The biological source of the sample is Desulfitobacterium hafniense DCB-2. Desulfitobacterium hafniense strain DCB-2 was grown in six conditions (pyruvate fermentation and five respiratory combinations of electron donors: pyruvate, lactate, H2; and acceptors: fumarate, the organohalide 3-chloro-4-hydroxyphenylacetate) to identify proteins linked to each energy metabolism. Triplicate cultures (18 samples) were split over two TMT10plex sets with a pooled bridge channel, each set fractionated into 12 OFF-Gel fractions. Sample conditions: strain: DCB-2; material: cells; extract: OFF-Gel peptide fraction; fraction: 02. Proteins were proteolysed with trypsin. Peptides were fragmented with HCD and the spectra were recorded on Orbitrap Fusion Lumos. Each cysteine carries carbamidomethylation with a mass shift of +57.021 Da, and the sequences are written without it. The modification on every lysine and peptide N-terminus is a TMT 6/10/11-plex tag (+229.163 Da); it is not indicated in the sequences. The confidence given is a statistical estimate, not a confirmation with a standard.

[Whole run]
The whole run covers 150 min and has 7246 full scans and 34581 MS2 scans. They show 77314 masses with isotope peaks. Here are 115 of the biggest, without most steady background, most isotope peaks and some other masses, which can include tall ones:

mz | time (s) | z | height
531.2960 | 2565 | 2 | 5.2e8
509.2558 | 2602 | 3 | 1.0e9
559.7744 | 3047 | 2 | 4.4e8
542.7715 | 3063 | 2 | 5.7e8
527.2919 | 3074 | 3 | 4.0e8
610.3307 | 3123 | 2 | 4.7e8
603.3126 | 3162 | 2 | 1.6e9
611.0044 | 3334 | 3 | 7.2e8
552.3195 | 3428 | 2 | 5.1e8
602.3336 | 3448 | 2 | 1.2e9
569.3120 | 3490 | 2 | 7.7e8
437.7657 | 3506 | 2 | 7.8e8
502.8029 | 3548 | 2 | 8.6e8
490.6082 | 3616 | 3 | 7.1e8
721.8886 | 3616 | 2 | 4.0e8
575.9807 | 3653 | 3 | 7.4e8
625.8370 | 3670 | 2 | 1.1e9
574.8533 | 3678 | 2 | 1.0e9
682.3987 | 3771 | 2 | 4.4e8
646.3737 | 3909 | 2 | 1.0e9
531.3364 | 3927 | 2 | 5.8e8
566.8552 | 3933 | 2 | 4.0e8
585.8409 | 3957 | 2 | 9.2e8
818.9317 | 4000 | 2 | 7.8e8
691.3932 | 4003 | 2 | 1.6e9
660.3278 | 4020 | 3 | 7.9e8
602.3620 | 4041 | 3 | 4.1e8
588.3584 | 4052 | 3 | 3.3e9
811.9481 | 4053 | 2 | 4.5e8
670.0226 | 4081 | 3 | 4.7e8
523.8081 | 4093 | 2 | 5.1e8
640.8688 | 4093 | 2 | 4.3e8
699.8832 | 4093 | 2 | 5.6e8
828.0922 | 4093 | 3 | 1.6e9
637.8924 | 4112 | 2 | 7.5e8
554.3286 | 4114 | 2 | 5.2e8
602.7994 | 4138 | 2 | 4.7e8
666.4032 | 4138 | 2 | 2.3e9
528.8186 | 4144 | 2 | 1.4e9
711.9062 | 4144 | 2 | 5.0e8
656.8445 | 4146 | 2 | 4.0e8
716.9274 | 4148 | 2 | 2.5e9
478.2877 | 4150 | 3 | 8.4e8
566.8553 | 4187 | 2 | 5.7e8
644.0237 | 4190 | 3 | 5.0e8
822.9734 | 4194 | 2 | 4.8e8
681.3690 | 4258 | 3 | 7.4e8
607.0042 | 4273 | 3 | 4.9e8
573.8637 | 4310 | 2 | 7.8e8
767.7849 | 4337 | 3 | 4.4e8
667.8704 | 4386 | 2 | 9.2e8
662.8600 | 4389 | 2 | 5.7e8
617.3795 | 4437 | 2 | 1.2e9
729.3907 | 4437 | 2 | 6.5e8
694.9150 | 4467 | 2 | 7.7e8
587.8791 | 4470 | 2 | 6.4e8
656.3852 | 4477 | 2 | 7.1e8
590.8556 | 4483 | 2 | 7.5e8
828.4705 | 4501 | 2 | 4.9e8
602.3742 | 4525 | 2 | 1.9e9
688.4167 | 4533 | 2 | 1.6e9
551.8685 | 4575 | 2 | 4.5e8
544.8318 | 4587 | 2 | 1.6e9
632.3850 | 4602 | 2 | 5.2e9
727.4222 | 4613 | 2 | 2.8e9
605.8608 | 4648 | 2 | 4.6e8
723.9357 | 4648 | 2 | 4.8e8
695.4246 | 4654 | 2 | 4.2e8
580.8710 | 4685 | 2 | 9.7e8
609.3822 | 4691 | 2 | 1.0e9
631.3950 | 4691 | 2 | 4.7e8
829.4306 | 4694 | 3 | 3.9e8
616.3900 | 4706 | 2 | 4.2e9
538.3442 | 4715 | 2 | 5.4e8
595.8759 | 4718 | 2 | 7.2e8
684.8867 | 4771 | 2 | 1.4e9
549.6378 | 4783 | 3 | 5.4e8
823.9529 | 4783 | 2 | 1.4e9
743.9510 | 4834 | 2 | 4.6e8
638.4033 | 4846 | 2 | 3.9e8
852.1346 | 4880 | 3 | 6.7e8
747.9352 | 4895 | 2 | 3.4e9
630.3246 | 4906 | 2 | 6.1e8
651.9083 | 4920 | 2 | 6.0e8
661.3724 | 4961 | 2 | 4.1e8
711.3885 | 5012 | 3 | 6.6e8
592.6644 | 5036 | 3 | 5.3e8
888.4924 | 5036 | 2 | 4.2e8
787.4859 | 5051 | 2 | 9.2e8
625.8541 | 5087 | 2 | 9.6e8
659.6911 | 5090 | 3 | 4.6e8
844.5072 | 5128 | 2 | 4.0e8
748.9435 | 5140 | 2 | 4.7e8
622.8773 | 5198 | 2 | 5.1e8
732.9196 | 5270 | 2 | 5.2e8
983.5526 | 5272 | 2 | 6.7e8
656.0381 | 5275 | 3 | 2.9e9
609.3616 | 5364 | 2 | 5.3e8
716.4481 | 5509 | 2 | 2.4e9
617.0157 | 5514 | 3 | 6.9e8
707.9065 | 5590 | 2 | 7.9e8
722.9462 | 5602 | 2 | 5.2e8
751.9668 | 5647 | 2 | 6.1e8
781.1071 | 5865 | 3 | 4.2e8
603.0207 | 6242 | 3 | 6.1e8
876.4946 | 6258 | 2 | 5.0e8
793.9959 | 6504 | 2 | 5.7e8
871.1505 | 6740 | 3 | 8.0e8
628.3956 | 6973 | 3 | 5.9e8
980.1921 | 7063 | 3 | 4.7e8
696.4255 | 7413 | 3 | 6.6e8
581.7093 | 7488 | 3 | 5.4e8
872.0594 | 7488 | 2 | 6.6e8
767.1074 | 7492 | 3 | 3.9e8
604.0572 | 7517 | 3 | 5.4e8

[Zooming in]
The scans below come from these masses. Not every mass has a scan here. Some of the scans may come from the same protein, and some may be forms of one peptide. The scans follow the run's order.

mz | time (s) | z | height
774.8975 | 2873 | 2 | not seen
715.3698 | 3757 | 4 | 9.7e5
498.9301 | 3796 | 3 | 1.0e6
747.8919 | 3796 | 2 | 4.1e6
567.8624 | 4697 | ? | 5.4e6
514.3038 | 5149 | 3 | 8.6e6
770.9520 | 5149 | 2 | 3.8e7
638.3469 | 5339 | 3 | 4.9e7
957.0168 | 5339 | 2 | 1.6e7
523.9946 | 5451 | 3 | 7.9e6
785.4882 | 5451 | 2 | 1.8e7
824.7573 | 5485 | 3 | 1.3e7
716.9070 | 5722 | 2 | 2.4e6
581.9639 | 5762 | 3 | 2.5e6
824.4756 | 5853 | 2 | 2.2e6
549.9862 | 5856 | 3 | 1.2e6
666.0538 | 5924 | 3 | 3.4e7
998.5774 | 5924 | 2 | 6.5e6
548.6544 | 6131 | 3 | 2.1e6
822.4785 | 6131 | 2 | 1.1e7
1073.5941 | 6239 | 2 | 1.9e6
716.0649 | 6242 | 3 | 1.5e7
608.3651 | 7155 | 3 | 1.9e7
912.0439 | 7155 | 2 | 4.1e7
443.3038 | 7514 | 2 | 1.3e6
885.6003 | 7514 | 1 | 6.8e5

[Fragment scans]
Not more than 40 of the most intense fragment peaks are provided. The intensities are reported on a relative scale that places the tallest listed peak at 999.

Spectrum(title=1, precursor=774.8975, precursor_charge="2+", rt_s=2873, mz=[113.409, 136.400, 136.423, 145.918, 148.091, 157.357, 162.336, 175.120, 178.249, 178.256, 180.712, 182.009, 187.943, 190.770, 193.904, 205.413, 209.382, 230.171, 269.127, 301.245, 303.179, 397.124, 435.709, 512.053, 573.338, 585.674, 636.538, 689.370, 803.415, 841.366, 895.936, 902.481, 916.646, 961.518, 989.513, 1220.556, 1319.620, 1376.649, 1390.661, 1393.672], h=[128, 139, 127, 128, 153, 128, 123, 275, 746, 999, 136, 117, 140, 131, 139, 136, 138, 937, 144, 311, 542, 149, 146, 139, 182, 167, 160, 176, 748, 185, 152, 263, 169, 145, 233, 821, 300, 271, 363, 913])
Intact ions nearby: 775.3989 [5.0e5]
Ion assignments:
- 175.120: y1 +R
- 303.179: y2 +Q
- 1220.556: y11
- 689.370: b5
- 803.415: b6 +N
- 902.481: b7 +V
- 989.513: b8 +S
- 301.245: a1
- 961.518: a8
- 230.171: tag ion
Proposed peptide: VGSESNVSQEQR
P(correct): 99%
Protein: Binding-protein-dependent transport systems inner membrane component (Dhaf_1272, B8G211)

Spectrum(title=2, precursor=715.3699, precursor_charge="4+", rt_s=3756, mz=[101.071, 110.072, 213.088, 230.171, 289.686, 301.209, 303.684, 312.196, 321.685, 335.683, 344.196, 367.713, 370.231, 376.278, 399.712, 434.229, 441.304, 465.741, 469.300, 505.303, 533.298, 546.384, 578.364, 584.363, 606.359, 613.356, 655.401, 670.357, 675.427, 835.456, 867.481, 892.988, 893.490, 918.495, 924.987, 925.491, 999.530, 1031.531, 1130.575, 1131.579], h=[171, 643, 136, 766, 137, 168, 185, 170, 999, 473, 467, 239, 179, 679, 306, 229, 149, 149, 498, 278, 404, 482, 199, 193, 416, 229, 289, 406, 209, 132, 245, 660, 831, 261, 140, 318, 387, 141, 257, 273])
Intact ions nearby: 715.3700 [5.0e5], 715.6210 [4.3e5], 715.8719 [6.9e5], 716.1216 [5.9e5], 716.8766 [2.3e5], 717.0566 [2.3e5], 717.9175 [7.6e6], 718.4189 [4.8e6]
Ion assignments:
- 376.278: y1 +K
- 546.384: y3 +GI
- 675.427: y4 +E
- 835.456: y5 +C
- 924.987: y12(2+)
- 434.229: b2 +GM(ox)
- 533.298: b3 +V
- 670.357: b4 +H
- 335.683: b4(2+)
- 399.712: b5(2+) +Q
- 918.495: y6-CH4SO
- 1130.575: y8-CH4SO
- 892.988: y12-CH4SO(2+)
- 370.231: b2-CH4SO
- 469.300: b3-CH4SO
- 606.359: b4-CH4SO
- 505.303: a3
- 584.363: int(PEK)
- 655.401: int(PEKA)
- 867.481: int(PDPEKA)
- 101.071: imm(Q)
- 110.072: imm(H)
- 230.171: tag ion
- 893.490: y12-CH4SO(2+) iso1
- 1131.579: y8-CH4SO iso1
Proposed peptide: GM(ox)VHQPDPEKAPDM(ox)CEGIK
P(correct): 99%
Protein: Phospho-2-dehydro-3-deoxyheptonate aldolase (Dhaf_2517, B8FUD1)

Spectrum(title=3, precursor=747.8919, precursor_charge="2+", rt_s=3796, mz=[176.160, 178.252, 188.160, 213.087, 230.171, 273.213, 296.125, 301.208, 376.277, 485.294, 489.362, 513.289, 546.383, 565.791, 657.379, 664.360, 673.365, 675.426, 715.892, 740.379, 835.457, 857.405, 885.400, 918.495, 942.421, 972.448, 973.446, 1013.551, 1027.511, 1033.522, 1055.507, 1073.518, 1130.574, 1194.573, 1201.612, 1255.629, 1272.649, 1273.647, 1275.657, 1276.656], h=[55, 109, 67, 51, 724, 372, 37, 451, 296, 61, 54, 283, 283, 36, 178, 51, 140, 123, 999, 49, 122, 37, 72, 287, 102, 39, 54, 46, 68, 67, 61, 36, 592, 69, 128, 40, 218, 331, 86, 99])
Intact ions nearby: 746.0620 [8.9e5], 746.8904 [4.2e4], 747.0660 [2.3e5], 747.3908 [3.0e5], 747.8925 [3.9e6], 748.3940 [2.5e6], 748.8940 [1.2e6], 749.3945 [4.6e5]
Compared with scan 2, the neutral mass is about 1363.68 Da lighter. Recurring here: that scan's y1, y3, y4 and y5.
Ion assignments:
- 376.277: y1 +K
- 489.362: y2 +I
- 546.383: y3 +G
- 675.426: y4 +E
- 835.457: y5 +C
- 1194.573: y8 +PDM(ox)
- 301.208: b1 +A
- 513.289: b3 +PD
- 918.495: y6-CH4SO
- 1033.522: y7-CH4SO
- 1130.574: y8-CH4SO
- 885.400: b6-CH4SO
- 942.421: b7-CH4SO
- 1055.507: b8-CH4SO
- 273.213: a1
- 485.294: a3
- 715.892: prec-CH4SO(2+)
- 230.171: tag ion
Proposed peptide: APDM(ox)CEGIK
P(correct): 99%
Protein: Phospho-2-dehydro-3-deoxyheptonate aldolase (Dhaf_2517, B8FUD1)

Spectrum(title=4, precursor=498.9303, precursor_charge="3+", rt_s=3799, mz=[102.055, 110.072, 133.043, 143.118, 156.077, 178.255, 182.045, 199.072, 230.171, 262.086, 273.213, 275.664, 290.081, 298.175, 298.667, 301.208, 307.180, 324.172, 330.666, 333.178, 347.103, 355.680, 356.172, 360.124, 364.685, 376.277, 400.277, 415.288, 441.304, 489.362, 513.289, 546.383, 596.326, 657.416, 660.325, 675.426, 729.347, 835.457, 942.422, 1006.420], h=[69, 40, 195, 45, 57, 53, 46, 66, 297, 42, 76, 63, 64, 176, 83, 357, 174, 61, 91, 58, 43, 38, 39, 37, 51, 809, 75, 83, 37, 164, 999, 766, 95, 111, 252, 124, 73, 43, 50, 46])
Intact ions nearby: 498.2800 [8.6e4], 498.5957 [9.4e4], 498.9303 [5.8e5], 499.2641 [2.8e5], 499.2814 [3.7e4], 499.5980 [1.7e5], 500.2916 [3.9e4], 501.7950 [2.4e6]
Same neutral mass as scan 3, in a different charge state and at about the same time. Shared peaks include that scan's b1, b3, y1, y2, y3, y4 and y5.
Ion assignments:
- 376.277: y1 +K
- 489.362: y2 +I
- 546.383: y3 +G
- 675.426: y4 +E
- 835.457: y5 +C
- 301.208: b1 +A
- 513.289: b3 +PD
- 660.325: b4 +M(ox)
- 1006.420: b7 +CEG
- 657.416: y4-H2O
- 596.326: b4-CH4SO
- 942.422: b7-CH4SO
- 273.213: a1
- 262.086: int(CE-CO)
- 290.081: int(CE)
- 347.103: int(CEG)
- 360.124: int(PDM(ox))
- 102.055: imm(E)
- 133.043: imm(C(cam))
- 230.171: tag ion
Proposed peptide: APDM(ox)CEGIK
P(correct): 99%
Protein: Phospho-2-dehydro-3-deoxyheptonate aldolase (Dhaf_2517, B8FUD1)

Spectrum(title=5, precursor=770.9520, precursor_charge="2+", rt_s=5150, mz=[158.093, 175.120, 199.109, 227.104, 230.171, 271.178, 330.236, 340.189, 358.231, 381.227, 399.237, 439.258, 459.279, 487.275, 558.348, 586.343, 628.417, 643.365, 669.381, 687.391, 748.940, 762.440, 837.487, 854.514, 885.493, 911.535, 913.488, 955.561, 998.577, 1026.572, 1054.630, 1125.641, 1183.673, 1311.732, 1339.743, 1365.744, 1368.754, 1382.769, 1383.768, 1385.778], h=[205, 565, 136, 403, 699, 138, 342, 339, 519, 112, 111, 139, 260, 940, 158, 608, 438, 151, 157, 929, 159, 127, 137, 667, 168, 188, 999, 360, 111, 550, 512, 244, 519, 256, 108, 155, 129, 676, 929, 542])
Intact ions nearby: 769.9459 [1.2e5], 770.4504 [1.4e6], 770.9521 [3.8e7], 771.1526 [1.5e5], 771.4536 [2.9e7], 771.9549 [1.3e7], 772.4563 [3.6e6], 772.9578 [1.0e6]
Ion assignments:
- 175.120: y1 +R
- 628.417: y5
- 854.514: y7 +PE
- 955.561: y8 +T
- 1054.630: y9 +V
- 1183.673: y10 +E
- 358.231: b1 +Q
- 487.275: b2 +E
- 586.343: b3 +V
- 687.391: b4 +T
- 913.488: b6 +PE
- 1026.572: b7 +L
- 1125.641: b8 +V
- 158.093: y1-NH3
- 271.178: y2-NH3
- 399.237: y3-NH3
- 837.487: y7-NH3
- 669.381: b4-H2O
- 330.236: a1
- 459.279: a2
- 558.348: a3
- 885.493: a6
- 998.577: a7
- 762.440: prec-NH3(2+)
- 199.109: int(TP)
- 227.104: int(PE)
- 340.189: int(PEL)
- 439.258: int(PELV)
- 230.171: tag ion
Proposed peptide: QEVTPELVQLR
P(correct): 99%
Protein: Band 7 protein (Dhaf_0815, B8FWZ2)

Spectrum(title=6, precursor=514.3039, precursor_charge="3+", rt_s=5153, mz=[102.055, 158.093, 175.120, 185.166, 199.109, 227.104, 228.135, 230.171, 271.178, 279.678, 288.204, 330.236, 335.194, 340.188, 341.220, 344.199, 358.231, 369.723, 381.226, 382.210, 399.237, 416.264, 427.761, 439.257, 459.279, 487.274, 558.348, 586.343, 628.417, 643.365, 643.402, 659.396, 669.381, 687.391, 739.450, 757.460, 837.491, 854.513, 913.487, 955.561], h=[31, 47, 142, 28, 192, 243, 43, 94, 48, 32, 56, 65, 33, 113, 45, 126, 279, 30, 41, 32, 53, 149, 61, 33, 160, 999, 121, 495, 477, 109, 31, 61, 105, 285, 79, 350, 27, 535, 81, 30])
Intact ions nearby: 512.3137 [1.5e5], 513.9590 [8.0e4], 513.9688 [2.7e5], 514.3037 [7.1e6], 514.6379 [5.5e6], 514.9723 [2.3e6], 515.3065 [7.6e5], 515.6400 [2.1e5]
The same neutral mass as scan 5, at another charge and at about the same time. Shared peaks include that scan's b2, b3, b4, b6, y1, y5, y7 and y8.
Ion assignments:
- 175.120: y1 +R
- 288.204: y2 +L
- 416.264: y3 +Q
- 628.417: y5 +LV
- 757.460: y6 +E
- 854.513: y7 +P
- 427.761: y7(2+)
- 955.561: y8 +T
- 358.231: b1 +Q
- 487.274: b2 +E
- 586.343: b3 +V
- 687.391: b4 +T
- 913.487: b6 +PE
- 158.093: y1-NH3
- 271.178: y2-NH3
- 399.237: y3-NH3
- 739.450: y6-H2O
- 837.491: y7-NH3
- 669.381: b4-H2O
- 330.236: a1
- 459.279: a2
- 558.348: a3
- 659.396: a4
- 199.109: int(TP)
- 227.104: int(PE)
- 228.135: int(VQ)
- 340.188: int(PEL)
- 341.220: int(LVQ)
- 439.257: int(PELV)
- 102.055: imm(E)
- 230.171: tag ion
Proposed peptide: QEVTPELVQLR
P(correct): 99%
Protein: Band 7 protein (Dhaf_0815, B8FWZ2)

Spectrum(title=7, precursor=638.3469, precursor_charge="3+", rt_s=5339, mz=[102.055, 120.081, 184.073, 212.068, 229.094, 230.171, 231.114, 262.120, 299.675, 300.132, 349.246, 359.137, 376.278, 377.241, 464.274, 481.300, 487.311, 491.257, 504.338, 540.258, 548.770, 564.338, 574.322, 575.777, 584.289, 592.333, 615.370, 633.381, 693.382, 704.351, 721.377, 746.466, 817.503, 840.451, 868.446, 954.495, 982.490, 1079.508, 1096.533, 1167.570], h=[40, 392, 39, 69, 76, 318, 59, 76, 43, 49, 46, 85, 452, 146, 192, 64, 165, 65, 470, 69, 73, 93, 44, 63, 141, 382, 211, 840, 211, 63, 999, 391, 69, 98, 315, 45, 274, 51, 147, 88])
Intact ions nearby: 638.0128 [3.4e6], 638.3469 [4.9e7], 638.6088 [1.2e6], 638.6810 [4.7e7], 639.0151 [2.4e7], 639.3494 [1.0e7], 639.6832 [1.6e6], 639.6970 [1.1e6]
Ion assignments:
- 376.278: y1 +K
- 504.338: y2 +Q
- 633.381: y3 +E
- 746.466: y4 +I
- 817.503: y5 +A
- 377.241: b1 +F
- 464.274: b2 +S
- 592.333: b3 +Q
- 721.377: b4 +E
- 868.446: b5 +F
- 982.490: b6 +N
- 1096.533: b7 +N
- 1167.570: b8 +A
- 487.311: y2-NH3
- 615.370: y3-H2O
- 574.322: b3-H2O
- 704.351: b4-NH3
- 1079.508: b7-NH3
- 349.246: a1
- 564.338: a3
- 693.382: a4
- 840.451: a5
- 954.495: a6
- 229.094: int(NN)
- 262.120: int(FN)
- 300.132: int(NNA)
- 102.055: imm(E)
- 120.081: imm(F)
- 230.171: tag ion
Proposed peptide: FSQEFNNAIEQK
P(correct): 99%
Protein: Band 7 protein (Dhaf_0815, B8FWZ2)

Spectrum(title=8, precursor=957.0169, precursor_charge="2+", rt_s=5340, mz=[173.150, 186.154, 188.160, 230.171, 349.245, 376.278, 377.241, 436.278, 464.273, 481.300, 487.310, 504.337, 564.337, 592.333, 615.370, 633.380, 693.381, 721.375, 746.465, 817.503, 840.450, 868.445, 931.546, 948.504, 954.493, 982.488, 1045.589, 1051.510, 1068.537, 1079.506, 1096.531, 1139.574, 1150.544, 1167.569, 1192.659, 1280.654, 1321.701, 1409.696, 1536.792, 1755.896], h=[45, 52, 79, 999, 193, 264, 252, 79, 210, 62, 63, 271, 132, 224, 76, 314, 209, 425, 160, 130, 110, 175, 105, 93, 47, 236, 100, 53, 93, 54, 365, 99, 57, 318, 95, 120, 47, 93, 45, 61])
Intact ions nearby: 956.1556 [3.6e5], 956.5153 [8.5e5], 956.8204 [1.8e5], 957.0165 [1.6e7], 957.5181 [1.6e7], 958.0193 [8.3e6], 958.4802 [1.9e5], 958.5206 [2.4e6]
Same neutral mass as scan 7, at another charge and at about the same time. Shared peaks include that scan's b6, b7, b8, y1, y2, y3, y4 and y5.
Ion assignments:
- 376.278: y1 +K
- 504.337: y2 +Q
- 633.380: y3 +E
- 746.465: y4 +I
- 817.503: y5 +A
- 931.546: y6 +N
- 1045.589: y7 +N
- 1192.659: y8 +F
- 1321.701: y9 +E
- 1536.792: y11 +SQ
- 377.241: b1 +F
- 464.273: b2 +S
- 592.333: b3 +Q
- 721.375: b4 +E
- 868.445: b5 +F
- 982.488: b6 +N
- 1096.531: b7 +N
- 1167.569: b8 +A
- 1280.654: b9 +I
- 1409.696: b10 +E
- 487.310: y2-NH3
- 615.370: y3-H2O
- 1079.506: b7-NH3
- 1150.544: b8-NH3
- 349.245: a1
- 436.278: a2
- 564.337: a3
- 693.381: a4
- 840.450: a5
- 954.493: a6
- 1068.537: a7
- 1139.574: a8
- 948.504: prec-NH3(2+)
- 230.171: tag ion
Proposed peptide: FSQEFNNAIEQK
P(correct): 99%
Protein: Band 7 protein (Dhaf_0815, B8FWZ2)

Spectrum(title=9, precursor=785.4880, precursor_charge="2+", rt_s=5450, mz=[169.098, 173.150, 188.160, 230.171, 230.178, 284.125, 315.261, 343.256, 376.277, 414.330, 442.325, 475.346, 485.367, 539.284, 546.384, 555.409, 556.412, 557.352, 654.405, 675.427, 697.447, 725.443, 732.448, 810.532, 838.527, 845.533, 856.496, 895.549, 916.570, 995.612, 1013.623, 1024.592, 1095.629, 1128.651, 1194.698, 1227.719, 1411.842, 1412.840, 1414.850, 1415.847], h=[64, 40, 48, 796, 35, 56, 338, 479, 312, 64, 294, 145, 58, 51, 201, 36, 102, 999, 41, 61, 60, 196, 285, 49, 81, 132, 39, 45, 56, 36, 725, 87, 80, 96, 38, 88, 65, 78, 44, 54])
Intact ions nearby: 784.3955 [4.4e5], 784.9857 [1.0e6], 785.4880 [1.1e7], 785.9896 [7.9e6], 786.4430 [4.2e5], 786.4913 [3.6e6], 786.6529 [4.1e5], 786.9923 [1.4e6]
Ion assignments:
- 376.277: y1 +K
- 475.346: y2 +V
- 546.384: y3 +A
- 675.427: y4 +E
- 732.448: y5 +G
- 845.533: y6 +I
- 916.570: y7 +A
- 1013.623: y8 +P
- 1128.651: y9 +D
- 1227.719: y10 +V
- 343.256: b1 +I
- 442.325: b2 +V
- 557.352: b3 +D
- 654.405: b4 +P
- 725.443: b5 +A
- 838.527: b6 +I
- 895.549: b7 +G
- 1024.592: b8 +E
- 1095.629: b9 +A
- 1194.698: b10 +V
- 995.612: y8-H2O
- 315.261: a1
- 414.330: a2
- 697.447: a5
- 810.532: a6
- 169.098: int(PA)
- 284.125: int(DPA)
- 539.284: int(PAIGEA)
- 230.171: tag ion
Proposed peptide: IVDPAIGEAVK
P(correct): 99%
Protein: Band 7 protein (Dhaf_0815, B8FWZ2)

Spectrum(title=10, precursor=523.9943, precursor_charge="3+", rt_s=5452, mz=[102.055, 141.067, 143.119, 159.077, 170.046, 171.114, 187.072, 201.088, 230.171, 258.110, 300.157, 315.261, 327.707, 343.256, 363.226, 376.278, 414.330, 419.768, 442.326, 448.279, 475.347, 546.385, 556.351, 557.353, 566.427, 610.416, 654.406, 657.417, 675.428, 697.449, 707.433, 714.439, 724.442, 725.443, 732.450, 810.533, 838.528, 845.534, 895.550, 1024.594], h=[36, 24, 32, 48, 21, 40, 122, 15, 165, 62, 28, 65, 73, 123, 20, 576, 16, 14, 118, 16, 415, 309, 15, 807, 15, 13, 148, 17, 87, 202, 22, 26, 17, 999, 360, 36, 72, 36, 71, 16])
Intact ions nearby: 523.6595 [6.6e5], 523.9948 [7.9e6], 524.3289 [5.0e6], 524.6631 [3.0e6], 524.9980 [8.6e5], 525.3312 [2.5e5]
The same neutral mass as scan 9, in a different charge state and at about the same time. Shared peaks include scan 9's b7, b8, y1, y2, y3, y4, y5 and y6.
Ion assignments:
- 376.278: y1 +K
- 475.347: y2 +V
- 546.385: y3 +A
- 675.428: y4 +E
- 732.450: y5 +G
- 845.534: y6 +I
- 343.256: b1 +I
- 442.326: b2 +V
- 557.353: b3 +D
- 654.406: b4 +P
- 725.443: b5 +A
- 838.528: b6 +I
- 895.550: b7 +G
- 1024.594: b8 +E
- 657.417: y4-H2O
- 714.439: y5-H2O
- 707.433: b5-H2O
- 315.261: a1
- 414.330: a2
- 697.449: a5
- 810.533: a6
- 143.119: int(IG-CO)
- 159.077: int(GE-CO)
- 171.114: int(IG)
- 187.072: int(GE)
- 201.088: int(EA)
- 258.110: int(GEA)
- 300.157: int(IGE)
- 102.055: imm(E)
- 230.171: tag ion
Proposed peptide: IVDPAIGEAVK
P(correct): 99%
Protein: Band 7 protein (Dhaf_0815, B8FWZ2)

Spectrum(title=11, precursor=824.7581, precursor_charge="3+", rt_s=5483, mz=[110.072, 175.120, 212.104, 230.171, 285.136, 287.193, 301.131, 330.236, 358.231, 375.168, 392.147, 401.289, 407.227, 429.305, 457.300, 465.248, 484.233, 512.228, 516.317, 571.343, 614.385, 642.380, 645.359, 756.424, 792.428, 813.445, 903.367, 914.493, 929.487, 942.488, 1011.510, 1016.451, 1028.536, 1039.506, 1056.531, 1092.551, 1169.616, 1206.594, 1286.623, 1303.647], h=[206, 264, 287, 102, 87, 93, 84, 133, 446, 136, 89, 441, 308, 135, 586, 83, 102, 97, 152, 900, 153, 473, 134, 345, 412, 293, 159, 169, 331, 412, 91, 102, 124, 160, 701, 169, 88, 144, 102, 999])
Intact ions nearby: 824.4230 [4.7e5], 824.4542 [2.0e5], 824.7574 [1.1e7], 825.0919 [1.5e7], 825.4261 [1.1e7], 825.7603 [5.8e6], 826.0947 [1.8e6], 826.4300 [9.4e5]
Ion assignments:
- 175.120: y1 +R
- 401.289: y3 +LI
- 516.317: y4 +D
- 645.359: y5 +E
- 792.428: y6 +F
- 929.487: y7 +H
- 465.248: y7(2+)
- 1092.551: y8 +Y
- 1206.594: y9 +N
- 1303.647: y10 +P
- 287.193: b1 +G
- 358.231: b2 +A
- 457.300: b3 +V
- 571.343: b4 +N
- 642.380: b5 +A
- 756.424: b6 +N
- 813.445: b7 +G
- 942.488: b8 +E
- 1056.531: b9 +N
- 1169.616: b10 +I
- 1286.623: y10-NH3
- 1039.506: b9-NH3
- 330.236: a2
- 429.305: a3
- 614.385: a5
- 914.493: a8
- 1028.536: a9
- 212.104: int(PN)
- 285.136: int(HF)
- 301.131: int(YH)
- 375.168: int(PNY)
- 392.147: int(FED)
- 512.228: int(PNYH)
- 110.072: imm(H)
- 230.171: tag ion
Proposed peptide: GAVNANGENIPNYHFEDLIR
P(correct): 99%
Protein: Phospho-2-dehydro-3-deoxyheptonate aldolase (Dhaf_2517, B8FUD1)

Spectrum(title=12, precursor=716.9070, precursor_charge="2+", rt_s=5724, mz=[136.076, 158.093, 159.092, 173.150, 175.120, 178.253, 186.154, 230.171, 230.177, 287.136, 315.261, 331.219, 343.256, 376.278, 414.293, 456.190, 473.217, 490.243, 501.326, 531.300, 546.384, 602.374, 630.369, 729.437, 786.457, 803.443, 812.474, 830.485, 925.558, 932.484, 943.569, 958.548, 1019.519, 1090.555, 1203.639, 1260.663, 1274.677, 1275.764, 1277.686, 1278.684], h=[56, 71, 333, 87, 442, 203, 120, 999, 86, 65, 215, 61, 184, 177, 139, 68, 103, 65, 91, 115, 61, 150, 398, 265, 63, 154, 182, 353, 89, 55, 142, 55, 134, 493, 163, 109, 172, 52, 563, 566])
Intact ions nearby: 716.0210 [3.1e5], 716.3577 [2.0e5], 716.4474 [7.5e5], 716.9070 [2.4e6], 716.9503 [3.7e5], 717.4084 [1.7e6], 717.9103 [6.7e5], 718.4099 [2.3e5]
Ion assignments:
- 175.120: y1 +R
- 490.243: y3 +WE
- 803.443: y6 +VTL
- 932.484: y7 +E
- 1019.519: y8 +S
- 1090.555: y9 +A
- 343.256: b1 +I
- 414.293: b2 +A
- 501.326: b3 +S
- 630.369: b4 +E
- 729.437: b5 +V
- 830.485: b6 +T
- 943.569: b7 +L
- 158.093: y1-NH3
- 287.136: y2-NH3
- 473.217: y3-NH3
- 812.474: b6-H2O
- 925.558: b7-H2O
- 315.261: a1
- 602.374: a4
- 159.092: imm(W)
- 230.171: tag ion
Proposed peptide: IASEVTLWER
P(correct): 50%
Alternative assignments: LASEVTIWER, 50%
The sequence fits with Ile and with Leu.
Protein: Binding-protein-dependent transport systems inner membrane component (Dhaf_1272, B8G211)

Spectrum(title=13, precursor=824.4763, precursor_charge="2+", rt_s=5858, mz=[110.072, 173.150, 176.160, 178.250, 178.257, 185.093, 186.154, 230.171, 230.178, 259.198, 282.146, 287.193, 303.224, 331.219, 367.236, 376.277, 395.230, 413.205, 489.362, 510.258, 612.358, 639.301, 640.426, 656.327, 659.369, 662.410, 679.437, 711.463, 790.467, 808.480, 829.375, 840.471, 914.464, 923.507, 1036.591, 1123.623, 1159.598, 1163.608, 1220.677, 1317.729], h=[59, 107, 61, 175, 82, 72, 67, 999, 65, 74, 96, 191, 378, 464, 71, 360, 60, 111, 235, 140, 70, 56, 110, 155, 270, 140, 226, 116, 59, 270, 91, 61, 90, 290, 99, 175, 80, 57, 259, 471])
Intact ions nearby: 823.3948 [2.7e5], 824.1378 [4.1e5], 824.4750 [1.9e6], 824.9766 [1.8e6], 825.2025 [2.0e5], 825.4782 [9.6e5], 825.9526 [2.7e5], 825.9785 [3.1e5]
Ion assignments:
- 376.277: y1 +K
- 489.362: y2 +L
- 679.437: y3 +W(kyn)
- 808.480: y4 +E
- 923.507: y5 +D
- 1036.591: y6 +I
- 1123.623: y7 +S
- 1220.677: y8 +P
- 1317.729: y9 +P
- 659.369: y9(2+)
- 331.219: b1 +T
- 612.358: b4 +PPS
- 840.471: b6 +ID
- 1159.598: b8 +EW(kyn)
- 662.410: y3-NH3
- 790.467: y4-H2O
- 303.224: a1
- 185.093: int(PS)
- 282.146: int(PPS)
- 395.230: int(PPSI)
- 413.205: int(PSID)
- 510.258: int(PPSID)
- 639.301: int(PPSIDE)
- 230.171: tag ion
Proposed peptide: TPPSIDEW(kyn)LK
P(correct): 90%
Protein: Molybdopterin converting factor, subunit 2 (Dhaf_0984, B8FYF7)

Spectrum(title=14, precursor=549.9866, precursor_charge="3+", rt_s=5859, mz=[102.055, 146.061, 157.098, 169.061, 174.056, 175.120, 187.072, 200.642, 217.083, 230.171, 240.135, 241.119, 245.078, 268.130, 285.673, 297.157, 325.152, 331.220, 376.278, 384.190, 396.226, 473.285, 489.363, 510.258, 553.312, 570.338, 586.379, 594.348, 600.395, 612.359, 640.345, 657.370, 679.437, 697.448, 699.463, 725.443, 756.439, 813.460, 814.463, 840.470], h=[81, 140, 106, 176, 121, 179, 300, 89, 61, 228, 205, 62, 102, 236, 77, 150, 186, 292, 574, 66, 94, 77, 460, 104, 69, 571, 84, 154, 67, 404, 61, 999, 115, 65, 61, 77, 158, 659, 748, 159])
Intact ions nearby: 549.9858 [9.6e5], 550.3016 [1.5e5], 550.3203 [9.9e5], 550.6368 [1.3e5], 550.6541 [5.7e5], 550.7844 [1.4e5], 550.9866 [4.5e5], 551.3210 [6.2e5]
Same neutral mass as scan 13, in a different charge state and at about the same time. Recurring here: that scan's b1, b4, b6, y1, y2 and y3.
Ion assignments:
- 376.278: y1 +K
- 489.363: y2 +L
- 679.437: y3 +W(kyn)
- 331.220: b1 +T
- 612.359: b4 +PPS
- 725.443: b5 +I
- 840.470: b6 +D
- 553.312: y7-H2O(2+)
- 594.348: b4-H2O
- 697.448: a5
- 510.258: int(PPSID)
- 102.055: imm(E)
- 230.171: tag ion
Proposed peptide: TPPSIDEW(kyn)LK
P(correct): 90%
Protein: Molybdopterin converting factor, subunit 2 (Dhaf_0984, B8FYF7)

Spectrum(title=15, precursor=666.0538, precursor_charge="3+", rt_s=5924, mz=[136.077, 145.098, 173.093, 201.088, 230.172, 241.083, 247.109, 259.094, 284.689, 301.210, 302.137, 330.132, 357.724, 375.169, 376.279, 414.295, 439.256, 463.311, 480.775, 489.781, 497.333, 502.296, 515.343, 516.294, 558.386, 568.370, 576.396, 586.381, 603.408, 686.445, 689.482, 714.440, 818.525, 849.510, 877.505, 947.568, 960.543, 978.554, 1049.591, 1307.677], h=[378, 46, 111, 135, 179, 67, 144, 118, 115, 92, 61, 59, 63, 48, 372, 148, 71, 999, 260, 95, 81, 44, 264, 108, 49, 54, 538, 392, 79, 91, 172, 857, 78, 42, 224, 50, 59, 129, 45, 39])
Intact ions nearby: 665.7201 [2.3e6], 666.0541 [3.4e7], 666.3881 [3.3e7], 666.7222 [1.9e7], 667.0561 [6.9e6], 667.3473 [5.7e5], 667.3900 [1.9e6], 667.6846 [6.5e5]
Ion assignments:
- 376.279: y1 +K
- 463.311: y2 +S
- 576.396: y3 +I
- 689.482: y4 +L
- 818.525: y5 +E
- 947.568: y6 +E
- 301.210: b1 +A
- 414.295: b2 +I
- 515.343: b3 +T
- 586.381: b4 +A
- 714.440: b5 +Q
- 877.505: b6 +Y
- 978.554: b7 +T
- 1049.591: b8 +A
- 1307.677: b10 +EE
- 558.386: y3-H2O
- 497.333: b3-H2O
- 568.370: b4-H2O
- 960.543: b7-H2O
- 686.445: a5
- 849.510: a6
- 145.098: int(TA-CO)
- 173.093: int(TA)
- 201.088: int(AE)
- 241.083: int(EE-H2O)
- 259.094: int(EE)
- 302.137: int(TAE)
- 330.132: int(AEE)
- 136.077: imm(Y)
- 230.172: tag ion
Proposed peptide: AITAQYTAEELISK
P(correct): 99%
Protein: Band 7 protein (Dhaf_0815, B8FWZ2)

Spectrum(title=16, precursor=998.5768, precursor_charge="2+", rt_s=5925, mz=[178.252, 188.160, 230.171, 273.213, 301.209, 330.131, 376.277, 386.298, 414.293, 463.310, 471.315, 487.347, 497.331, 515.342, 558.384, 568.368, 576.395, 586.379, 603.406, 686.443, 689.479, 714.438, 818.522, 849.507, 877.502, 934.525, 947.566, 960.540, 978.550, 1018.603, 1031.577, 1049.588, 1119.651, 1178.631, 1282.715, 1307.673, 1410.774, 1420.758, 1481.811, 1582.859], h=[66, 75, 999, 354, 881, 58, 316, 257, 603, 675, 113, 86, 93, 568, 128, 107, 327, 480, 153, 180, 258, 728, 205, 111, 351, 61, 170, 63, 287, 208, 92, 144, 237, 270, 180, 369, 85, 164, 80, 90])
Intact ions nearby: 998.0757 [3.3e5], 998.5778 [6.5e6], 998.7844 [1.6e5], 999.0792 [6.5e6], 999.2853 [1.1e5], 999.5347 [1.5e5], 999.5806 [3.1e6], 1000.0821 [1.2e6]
The same neutral mass as scan 15, in a different charge state and at about the same time. Recurring here: scan 15's b8, b10, y1, y2, y3, y4, y5 and y6.
Ion assignments:
- 376.277: y1 +K
- 463.310: y2 +S
- 576.395: y3 +I
- 689.479: y4 +L
- 818.522: y5 +E
- 947.566: y6 +E
- 1018.603: y7 +A
- 1119.651: y8 +T
- 1282.715: y9 +Y
- 1410.774: y10 +Q
- 1481.811: y11 +A
- 1582.859: y12 +T
- 301.209: b1 +A
- 414.293: b2 +I
- 515.342: b3 +T
- 586.379: b4 +A
- 714.438: b5 +Q
- 877.502: b6 +Y
- 978.550: b7 +T
- 1049.588: b8 +A
- 1178.631: b9 +E
- 1307.673: b10 +E
- 1420.758: b11 +L
- 558.384: y3-H2O
- 497.331: b3-H2O
- 568.368: b4-H2O
- 960.540: b7-H2O
- 1031.577: b8-H2O
- 273.213: a1
- 386.298: a2
- 487.347: a3
- 686.443: a5
- 849.507: a6
- 330.131: int(AEE)
- 230.171: tag ion
Proposed peptide: AITAQYTAEELISK
P(correct): 99%
Protein: Band 7 protein (Dhaf_0815, B8FWZ2)

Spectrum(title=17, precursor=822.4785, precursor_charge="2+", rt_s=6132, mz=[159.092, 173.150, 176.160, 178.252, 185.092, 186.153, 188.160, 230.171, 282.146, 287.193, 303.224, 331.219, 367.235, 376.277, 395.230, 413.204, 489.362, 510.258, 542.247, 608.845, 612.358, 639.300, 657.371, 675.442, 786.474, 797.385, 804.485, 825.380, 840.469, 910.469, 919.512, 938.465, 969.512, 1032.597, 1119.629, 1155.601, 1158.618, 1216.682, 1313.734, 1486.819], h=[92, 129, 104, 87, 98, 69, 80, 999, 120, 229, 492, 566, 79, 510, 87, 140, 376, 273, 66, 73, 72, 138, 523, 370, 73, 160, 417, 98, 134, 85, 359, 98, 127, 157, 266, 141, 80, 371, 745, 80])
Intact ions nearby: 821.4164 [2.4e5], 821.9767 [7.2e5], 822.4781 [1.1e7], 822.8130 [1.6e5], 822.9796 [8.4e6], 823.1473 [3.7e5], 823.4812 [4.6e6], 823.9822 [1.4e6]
Against scan 14, this peptide measures about 4.00 Da lighter. Recurring here: that scan's b1, b4, b6, y1 and y2. Moved by the same mass: that scan's y3 to 675.442.
Ion assignments:
- 376.277: y1 +K
- 489.362: y2 +L
- 675.442: y3 +W
- 804.485: y4 +E
- 919.512: y5 +D
- 1032.597: y6 +I
- 1119.629: y7 +S
- 1216.682: y8 +P
- 608.845: y8(2+)
- 1313.734: y9 +P
- 657.371: y9(2+)
- 331.219: b1 +T
- 612.358: b4 +PPS
- 840.469: b6 +ID
- 969.512: b7 +E
- 1155.601: b8 +W
- 786.474: y4-H2O
- 303.224: a1
- 185.092: int(PS)
- 282.146: int(PPS)
- 395.230: int(PPSI)
- 413.204: int(PSID)
- 510.258: int(PPSID)
- 542.247: int(PSIDE)
- 639.300: int(PPSIDE)
- 159.092: imm(W)
- 230.171: tag ion
Proposed peptide: TPPSIDEWLK
P(correct): 99%
Protein: Molybdopterin converting factor, subunit 2 (Dhaf_0984, B8FYF7)

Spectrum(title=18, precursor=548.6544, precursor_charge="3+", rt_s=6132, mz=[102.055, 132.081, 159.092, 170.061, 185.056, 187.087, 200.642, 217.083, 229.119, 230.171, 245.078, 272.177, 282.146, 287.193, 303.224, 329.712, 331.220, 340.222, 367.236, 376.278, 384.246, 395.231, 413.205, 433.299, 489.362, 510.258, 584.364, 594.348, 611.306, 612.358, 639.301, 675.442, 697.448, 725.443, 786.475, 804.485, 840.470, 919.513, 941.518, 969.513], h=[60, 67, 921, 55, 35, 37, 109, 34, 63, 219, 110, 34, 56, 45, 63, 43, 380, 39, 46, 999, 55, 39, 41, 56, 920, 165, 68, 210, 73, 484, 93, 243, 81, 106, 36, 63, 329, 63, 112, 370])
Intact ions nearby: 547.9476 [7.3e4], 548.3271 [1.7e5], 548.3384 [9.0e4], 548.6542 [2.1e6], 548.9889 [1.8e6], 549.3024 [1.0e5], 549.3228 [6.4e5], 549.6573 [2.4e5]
The same neutral mass as scan 17, in a different charge state and at about the same time. The peaks in common include scan 17's b4, b6, b7, y1, y2, y3, y4 and y5.
Ion assignments:
- 376.278: y1 +K
- 489.362: y2 +L
- 675.442: y3 +W
- 804.485: y4 +E
- 919.513: y5 +D
- 331.220: b1 +T
- 612.358: b4 +PPS
- 725.443: b5 +I
- 840.470: b6 +D
- 969.513: b7 +E
- 329.712: y3-NH3(2+)
- 786.475: y4-H2O
- 594.348: b4-H2O
- 303.224: a1
- 584.364: a4
- 697.448: a5
- 941.518: a7
- 217.083: int(DE-CO)
- 229.119: int(ID)
- 245.078: int(DE)
- 282.146: int(PPS)
- 395.231: int(PPSI)
- 413.205: int(PSID)
- 510.258: int(PPSID)
- 639.301: int(PPSIDE)
- 102.055: imm(E)
- 159.092: imm(W)
- 230.171: tag ion
Proposed peptide: TPPSIDEWLK
P(correct): 99%
Protein: Molybdopterin converting factor, subunit 2 (Dhaf_0984, B8FYF7)

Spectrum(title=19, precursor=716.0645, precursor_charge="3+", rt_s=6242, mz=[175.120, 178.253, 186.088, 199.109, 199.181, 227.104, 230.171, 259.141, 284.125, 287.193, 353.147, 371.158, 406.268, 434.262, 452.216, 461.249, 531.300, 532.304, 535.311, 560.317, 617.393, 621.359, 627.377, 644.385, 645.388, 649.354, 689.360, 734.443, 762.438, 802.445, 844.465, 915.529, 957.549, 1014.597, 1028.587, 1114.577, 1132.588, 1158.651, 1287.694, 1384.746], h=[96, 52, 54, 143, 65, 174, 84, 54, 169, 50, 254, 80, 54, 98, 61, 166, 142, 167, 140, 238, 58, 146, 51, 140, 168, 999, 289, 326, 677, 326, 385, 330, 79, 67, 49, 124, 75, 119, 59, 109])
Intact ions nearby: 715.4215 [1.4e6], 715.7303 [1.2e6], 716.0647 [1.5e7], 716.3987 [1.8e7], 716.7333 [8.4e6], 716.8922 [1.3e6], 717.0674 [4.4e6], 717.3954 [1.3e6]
Ion assignments:
- 175.120: y1 +R
- 461.249: y4 +GQT
- 560.317: y5 +V
- 689.360: y6 +E
- 802.445: y7 +I
- 915.529: y8 +L
- 1014.597: y9 +V
- 1158.651: y11 +GS
- 1287.694: y12 +E
- 1384.746: y13 +P
- 287.193: b1 +G
- 434.262: b2 +F
- 535.311: b3 +T
- 649.354: b4 +N
- 762.438: b5 +I
- 1132.588: b9
- 259.141: y2-NH3
- 1114.577: b9-H2O
- 406.268: a2
- 621.359: a4
- 734.443: a5
- 186.088: int(GQ)
- 199.109: int(PE-CO)
- 227.104: int(PE)
- 284.125: int(PEG)
- 371.158: int(PEGS)
- 230.171: tag ion
Proposed peptide: GFTNIPEGSVLIEVGQTR
P(correct): 99%
Protein: Ribonuclease PH (rph, B8FVJ2)

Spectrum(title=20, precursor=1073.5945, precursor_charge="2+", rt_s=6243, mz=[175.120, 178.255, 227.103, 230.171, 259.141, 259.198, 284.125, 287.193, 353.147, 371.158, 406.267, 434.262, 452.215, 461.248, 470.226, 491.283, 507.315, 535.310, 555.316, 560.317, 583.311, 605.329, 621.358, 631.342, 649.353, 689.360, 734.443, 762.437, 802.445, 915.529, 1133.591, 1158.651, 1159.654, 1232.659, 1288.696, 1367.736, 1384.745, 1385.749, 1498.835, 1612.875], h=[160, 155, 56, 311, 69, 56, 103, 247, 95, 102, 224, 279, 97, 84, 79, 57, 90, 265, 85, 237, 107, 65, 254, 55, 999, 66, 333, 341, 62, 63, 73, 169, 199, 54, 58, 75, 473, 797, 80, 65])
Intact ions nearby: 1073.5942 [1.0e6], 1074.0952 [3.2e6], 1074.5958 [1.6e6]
Same neutral mass as scan 19, at another charge and at about the same time. The peaks in common include scan 19's y1, y4, y5, y6, y7, y8, y11 and y13.
Ion assignments:
- 175.120: y1 +R
- 461.248: y4 +GQT
- 560.317: y5 +V
- 689.360: y6 +E
- 802.445: y7 +I
- 915.529: y8 +L
- 1158.651: y11 +GSV
- 1384.745: y13 +PE
- 287.193: b1 +G
- 434.262: b2 +F
- 535.310: b3 +T
- 649.353: b4 +N
- 762.437: b5 +I
- 259.141: y2-NH3
- 631.342: b4-H2O
- 259.198: a1
- 406.267: a2
- 507.315: a3
- 621.358: a4
- 734.443: a5
- 227.103: int(PE)
- 284.125: int(PEG)
- 371.158: int(PEGS)
- 470.226: int(PEGSV)
- 583.311: int(PEGSVL)
- 230.171: tag ion
- 1159.654: y11 iso1
- 1385.749: y13 iso1
Proposed peptide: GFTNIPEGSVLIEVGQTR
P(correct): 99%
Protein: Ribonuclease PH (rph, B8FVJ2)

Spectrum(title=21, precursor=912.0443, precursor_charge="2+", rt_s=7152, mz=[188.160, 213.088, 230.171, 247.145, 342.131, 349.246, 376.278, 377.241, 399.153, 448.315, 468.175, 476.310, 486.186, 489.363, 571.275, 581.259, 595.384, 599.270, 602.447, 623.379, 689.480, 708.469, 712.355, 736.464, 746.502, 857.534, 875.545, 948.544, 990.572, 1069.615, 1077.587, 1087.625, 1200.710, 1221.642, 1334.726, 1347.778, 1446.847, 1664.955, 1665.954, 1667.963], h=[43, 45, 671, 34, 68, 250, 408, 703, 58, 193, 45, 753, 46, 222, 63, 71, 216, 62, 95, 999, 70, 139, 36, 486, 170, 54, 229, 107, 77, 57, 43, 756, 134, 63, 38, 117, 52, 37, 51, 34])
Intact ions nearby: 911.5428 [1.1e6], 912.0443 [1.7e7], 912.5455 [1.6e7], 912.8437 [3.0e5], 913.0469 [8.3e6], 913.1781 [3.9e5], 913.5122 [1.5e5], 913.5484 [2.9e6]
Ion assignments:
- 376.278: y1 +K
- 489.363: y2 +I
- 602.447: y3 +L
- 689.480: y4 +S
- 746.502: y5 +G
- 875.545: y6 +E
- 990.572: y7 +D
- 1087.625: y8 +P
- 1200.710: y9 +L
- 1347.778: y10 +F
- 1446.847: y11 +V
- 377.241: b1 +F
- 476.310: b2 +V
- 623.379: b3 +F
- 736.464: b4 +L
- 948.544: b6 +PD
- 1077.587: b7 +E
- 1221.642: b9 +GS
- 1334.726: b10 +L
- 857.534: y6-H2O
- 1069.615: y8-H2O
- 349.246: a1
- 448.315: a2
- 595.384: a3
- 708.469: a4
- 213.088: int(PD)
- 247.145: int(VF)
- 342.131: int(PDE)
- 399.153: int(PDEG)
- 486.186: int(PDEGS)
- 599.270: int(PDEGSL)
- 230.171: tag ion
Proposed peptide: FVFLPDEGSLIK
P(correct): 99%
Protein: CheC, inhibitor of MCP methylation (Dhaf_4130, B8FTP7)

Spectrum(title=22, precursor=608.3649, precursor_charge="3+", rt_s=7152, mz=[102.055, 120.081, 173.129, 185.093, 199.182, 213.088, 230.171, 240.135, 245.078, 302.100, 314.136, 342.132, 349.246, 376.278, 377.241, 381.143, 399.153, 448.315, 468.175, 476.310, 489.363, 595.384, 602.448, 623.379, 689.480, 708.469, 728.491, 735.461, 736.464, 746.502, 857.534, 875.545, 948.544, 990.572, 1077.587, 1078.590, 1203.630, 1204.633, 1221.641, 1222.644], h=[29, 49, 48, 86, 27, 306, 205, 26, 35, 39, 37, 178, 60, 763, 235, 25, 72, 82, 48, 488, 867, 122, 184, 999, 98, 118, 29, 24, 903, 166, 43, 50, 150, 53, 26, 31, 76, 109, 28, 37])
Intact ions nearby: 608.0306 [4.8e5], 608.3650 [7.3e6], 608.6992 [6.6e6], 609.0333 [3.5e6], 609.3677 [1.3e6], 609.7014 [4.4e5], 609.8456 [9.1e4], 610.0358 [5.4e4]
The same neutral mass as scan 21, in a different charge state and at about the same time. The peaks in common include scan 21's b9, y1, y2, y3, y4, y5, y6 and y7.
Ion assignments:
- 376.278: y1 +K
- 489.363: y2 +I
- 602.448: y3 +L
- 689.480: y4 +S
- 746.502: y5 +G
- 875.545: y6 +E
- 990.572: y7 +D
- 377.241: b1 +F
- 476.310: b2 +V
- 623.379: b3 +F
- 736.464: b4 +L
- 948.544: b6 +PD
- 1077.587: b7 +E
- 1221.641: b9 +GS
- 728.491: y5-H2O
- 857.534: y6-H2O
- 1203.630: b9-H2O
- 349.246: a1
- 448.315: a2
- 595.384: a3
- 708.469: a4
- 185.093: int(PD-CO)
- 213.088: int(PD)
- 245.078: int(DE)
- 302.100: int(DEG)
- 342.132: int(PDE)
- 399.153: int(PDEG)
- 102.055: imm(E)
- 120.081: imm(F)
- 230.171: tag ion
- 1078.590: b7 iso1
- 1204.633: b9-H2O iso1
- 1222.644: b9 iso1
Proposed peptide: FVFLPDEGSLIK
P(correct): 99%
Protein: CheC, inhibitor of MCP methylation (Dhaf_4130, B8FTP7)

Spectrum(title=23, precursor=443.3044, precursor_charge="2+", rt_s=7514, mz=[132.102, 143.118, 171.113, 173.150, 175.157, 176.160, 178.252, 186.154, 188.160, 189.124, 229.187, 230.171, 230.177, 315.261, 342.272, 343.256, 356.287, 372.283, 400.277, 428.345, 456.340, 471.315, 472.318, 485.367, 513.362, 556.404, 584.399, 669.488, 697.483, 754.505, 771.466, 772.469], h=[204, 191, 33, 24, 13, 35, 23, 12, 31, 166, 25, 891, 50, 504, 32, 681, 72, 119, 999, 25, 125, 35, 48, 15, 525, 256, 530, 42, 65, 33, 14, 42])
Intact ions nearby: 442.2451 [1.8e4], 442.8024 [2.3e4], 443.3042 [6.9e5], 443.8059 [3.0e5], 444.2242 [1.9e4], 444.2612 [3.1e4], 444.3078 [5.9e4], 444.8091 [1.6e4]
Ion assignments:
- 132.102: y1 +L
- 189.124: y2 +G
- 343.256: b1 +L
- 456.340: b2 +L
- 513.362: b3 +G
- 584.399: b4 +A
- 697.483: b5 +L
- 754.505: b6 +G
- 171.113: y2-H2O
- 315.261: a1
- 428.345: a2
- 485.367: a3
- 556.404: a4
- 669.488: a5
- 230.171: tag ion
Proposed peptide: LLGALGL
P(correct): 99%
Protein: CheC, inhibitor of MCP methylation (Dhaf_4130, B8FTP7)

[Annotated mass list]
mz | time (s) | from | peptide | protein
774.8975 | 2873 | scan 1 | VGSESNVSQEQR | Binding-protein-dependent transport systems inner membrane component (B8G211)
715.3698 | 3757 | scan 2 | GM(ox)VHQPDPEKAPDM(ox)CEGIK | Phospho-2-dehydro-3-deoxyheptonate aldolase (B8FUD1)
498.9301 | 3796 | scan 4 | APDM(ox)CEGIK | Phospho-2-dehydro-3-deoxyheptonate aldolase (B8FUD1)
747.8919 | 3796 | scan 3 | APDM(ox)CEGIK | Phospho-2-dehydro-3-deoxyheptonate aldolase (B8FUD1)
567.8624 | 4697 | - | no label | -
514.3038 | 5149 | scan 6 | QEVTPELVQLR | Band 7 protein (B8FWZ2)
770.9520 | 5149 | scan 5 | QEVTPELVQLR | Band 7 protein (B8FWZ2)
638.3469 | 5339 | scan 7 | FSQEFNNAIEQK | Band 7 protein (B8FWZ2)
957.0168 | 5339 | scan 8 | FSQEFNNAIEQK | Band 7 protein (B8FWZ2)
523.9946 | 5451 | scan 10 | IVDPAIGEAVK | Band 7 protein (B8FWZ2)
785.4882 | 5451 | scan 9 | IVDPAIGEAVK | Band 7 protein (B8FWZ2)
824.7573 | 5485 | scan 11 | GAVNANGENIPNYHFEDLIR | Phospho-2-dehydro-3-deoxyheptonate aldolase (B8FUD1)
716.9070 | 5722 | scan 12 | IASEVTLWER (I or L uncertain) | Binding-protein-dependent transport systems inner membrane component (B8G211)
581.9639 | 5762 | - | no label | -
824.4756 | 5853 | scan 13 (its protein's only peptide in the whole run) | TPPSIDEW(kyn)LK | Molybdopterin converting factor, subunit 2 (B8FYF7) (rests on one peptide)
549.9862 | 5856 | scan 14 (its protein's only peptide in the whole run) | TPPSIDEW(kyn)LK | Molybdopterin converting factor, subunit 2 (B8FYF7) (rests on one peptide)
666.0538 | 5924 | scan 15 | AITAQYTAEELISK | Band 7 protein (B8FWZ2)
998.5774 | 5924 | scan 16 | AITAQYTAEELISK | Band 7 protein (B8FWZ2)
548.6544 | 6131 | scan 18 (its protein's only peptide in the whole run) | TPPSIDEWLK | Molybdopterin converting factor, subunit 2 (B8FYF7) (rests on one peptide)
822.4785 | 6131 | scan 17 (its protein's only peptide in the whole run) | TPPSIDEWLK | Molybdopterin converting factor, subunit 2 (B8FYF7) (rests on one peptide)
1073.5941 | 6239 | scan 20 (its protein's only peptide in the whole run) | GFTNIPEGSVLIEVGQTR | rph (rests on one peptide)
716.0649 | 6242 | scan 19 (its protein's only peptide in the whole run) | GFTNIPEGSVLIEVGQTR | rph (rests on one peptide)
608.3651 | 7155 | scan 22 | FVFLPDEGSLIK | CheC, inhibitor of MCP methylation (B8FTP7)
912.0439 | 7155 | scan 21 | FVFLPDEGSLIK | CheC, inhibitor of MCP methylation (B8FTP7)
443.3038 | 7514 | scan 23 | LLGALGL | CheC, inhibitor of MCP methylation (B8FTP7)
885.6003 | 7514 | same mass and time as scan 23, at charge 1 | LLGALGL | CheC, inhibitor of MCP methylation (B8FTP7)

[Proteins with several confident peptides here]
- Scans 1 and 12: 2 peptides of Binding-protein-dependent transport systems inner membrane component (Dhaf_1272, B8G211). These scans cover residues 46-57 and 182-191 of its 332 residues.
- Scans 2, 3, 4 and 11: 3 peptides of Phospho-2-dehydro-3-deoxyheptonate aldolase (Dhaf_2517, B8FUD1). These scans cover residues 100-118 and 225-244 of its 342 residues.
- Scans 5, 6, 7, 8, 9, 10, 15 and 16: 4 peptides of Band 7 protein (Dhaf_0815, B8FWZ2). These scans cover residues 127-151, 184-195 and 235-245 of its 278 residues.
- Scans 21, 22 and 23: 2 peptides of CheC, inhibitor of MCP methylation (Dhaf_4130, B8FTP7). These scans cover residues 180-198 of its 198 residues.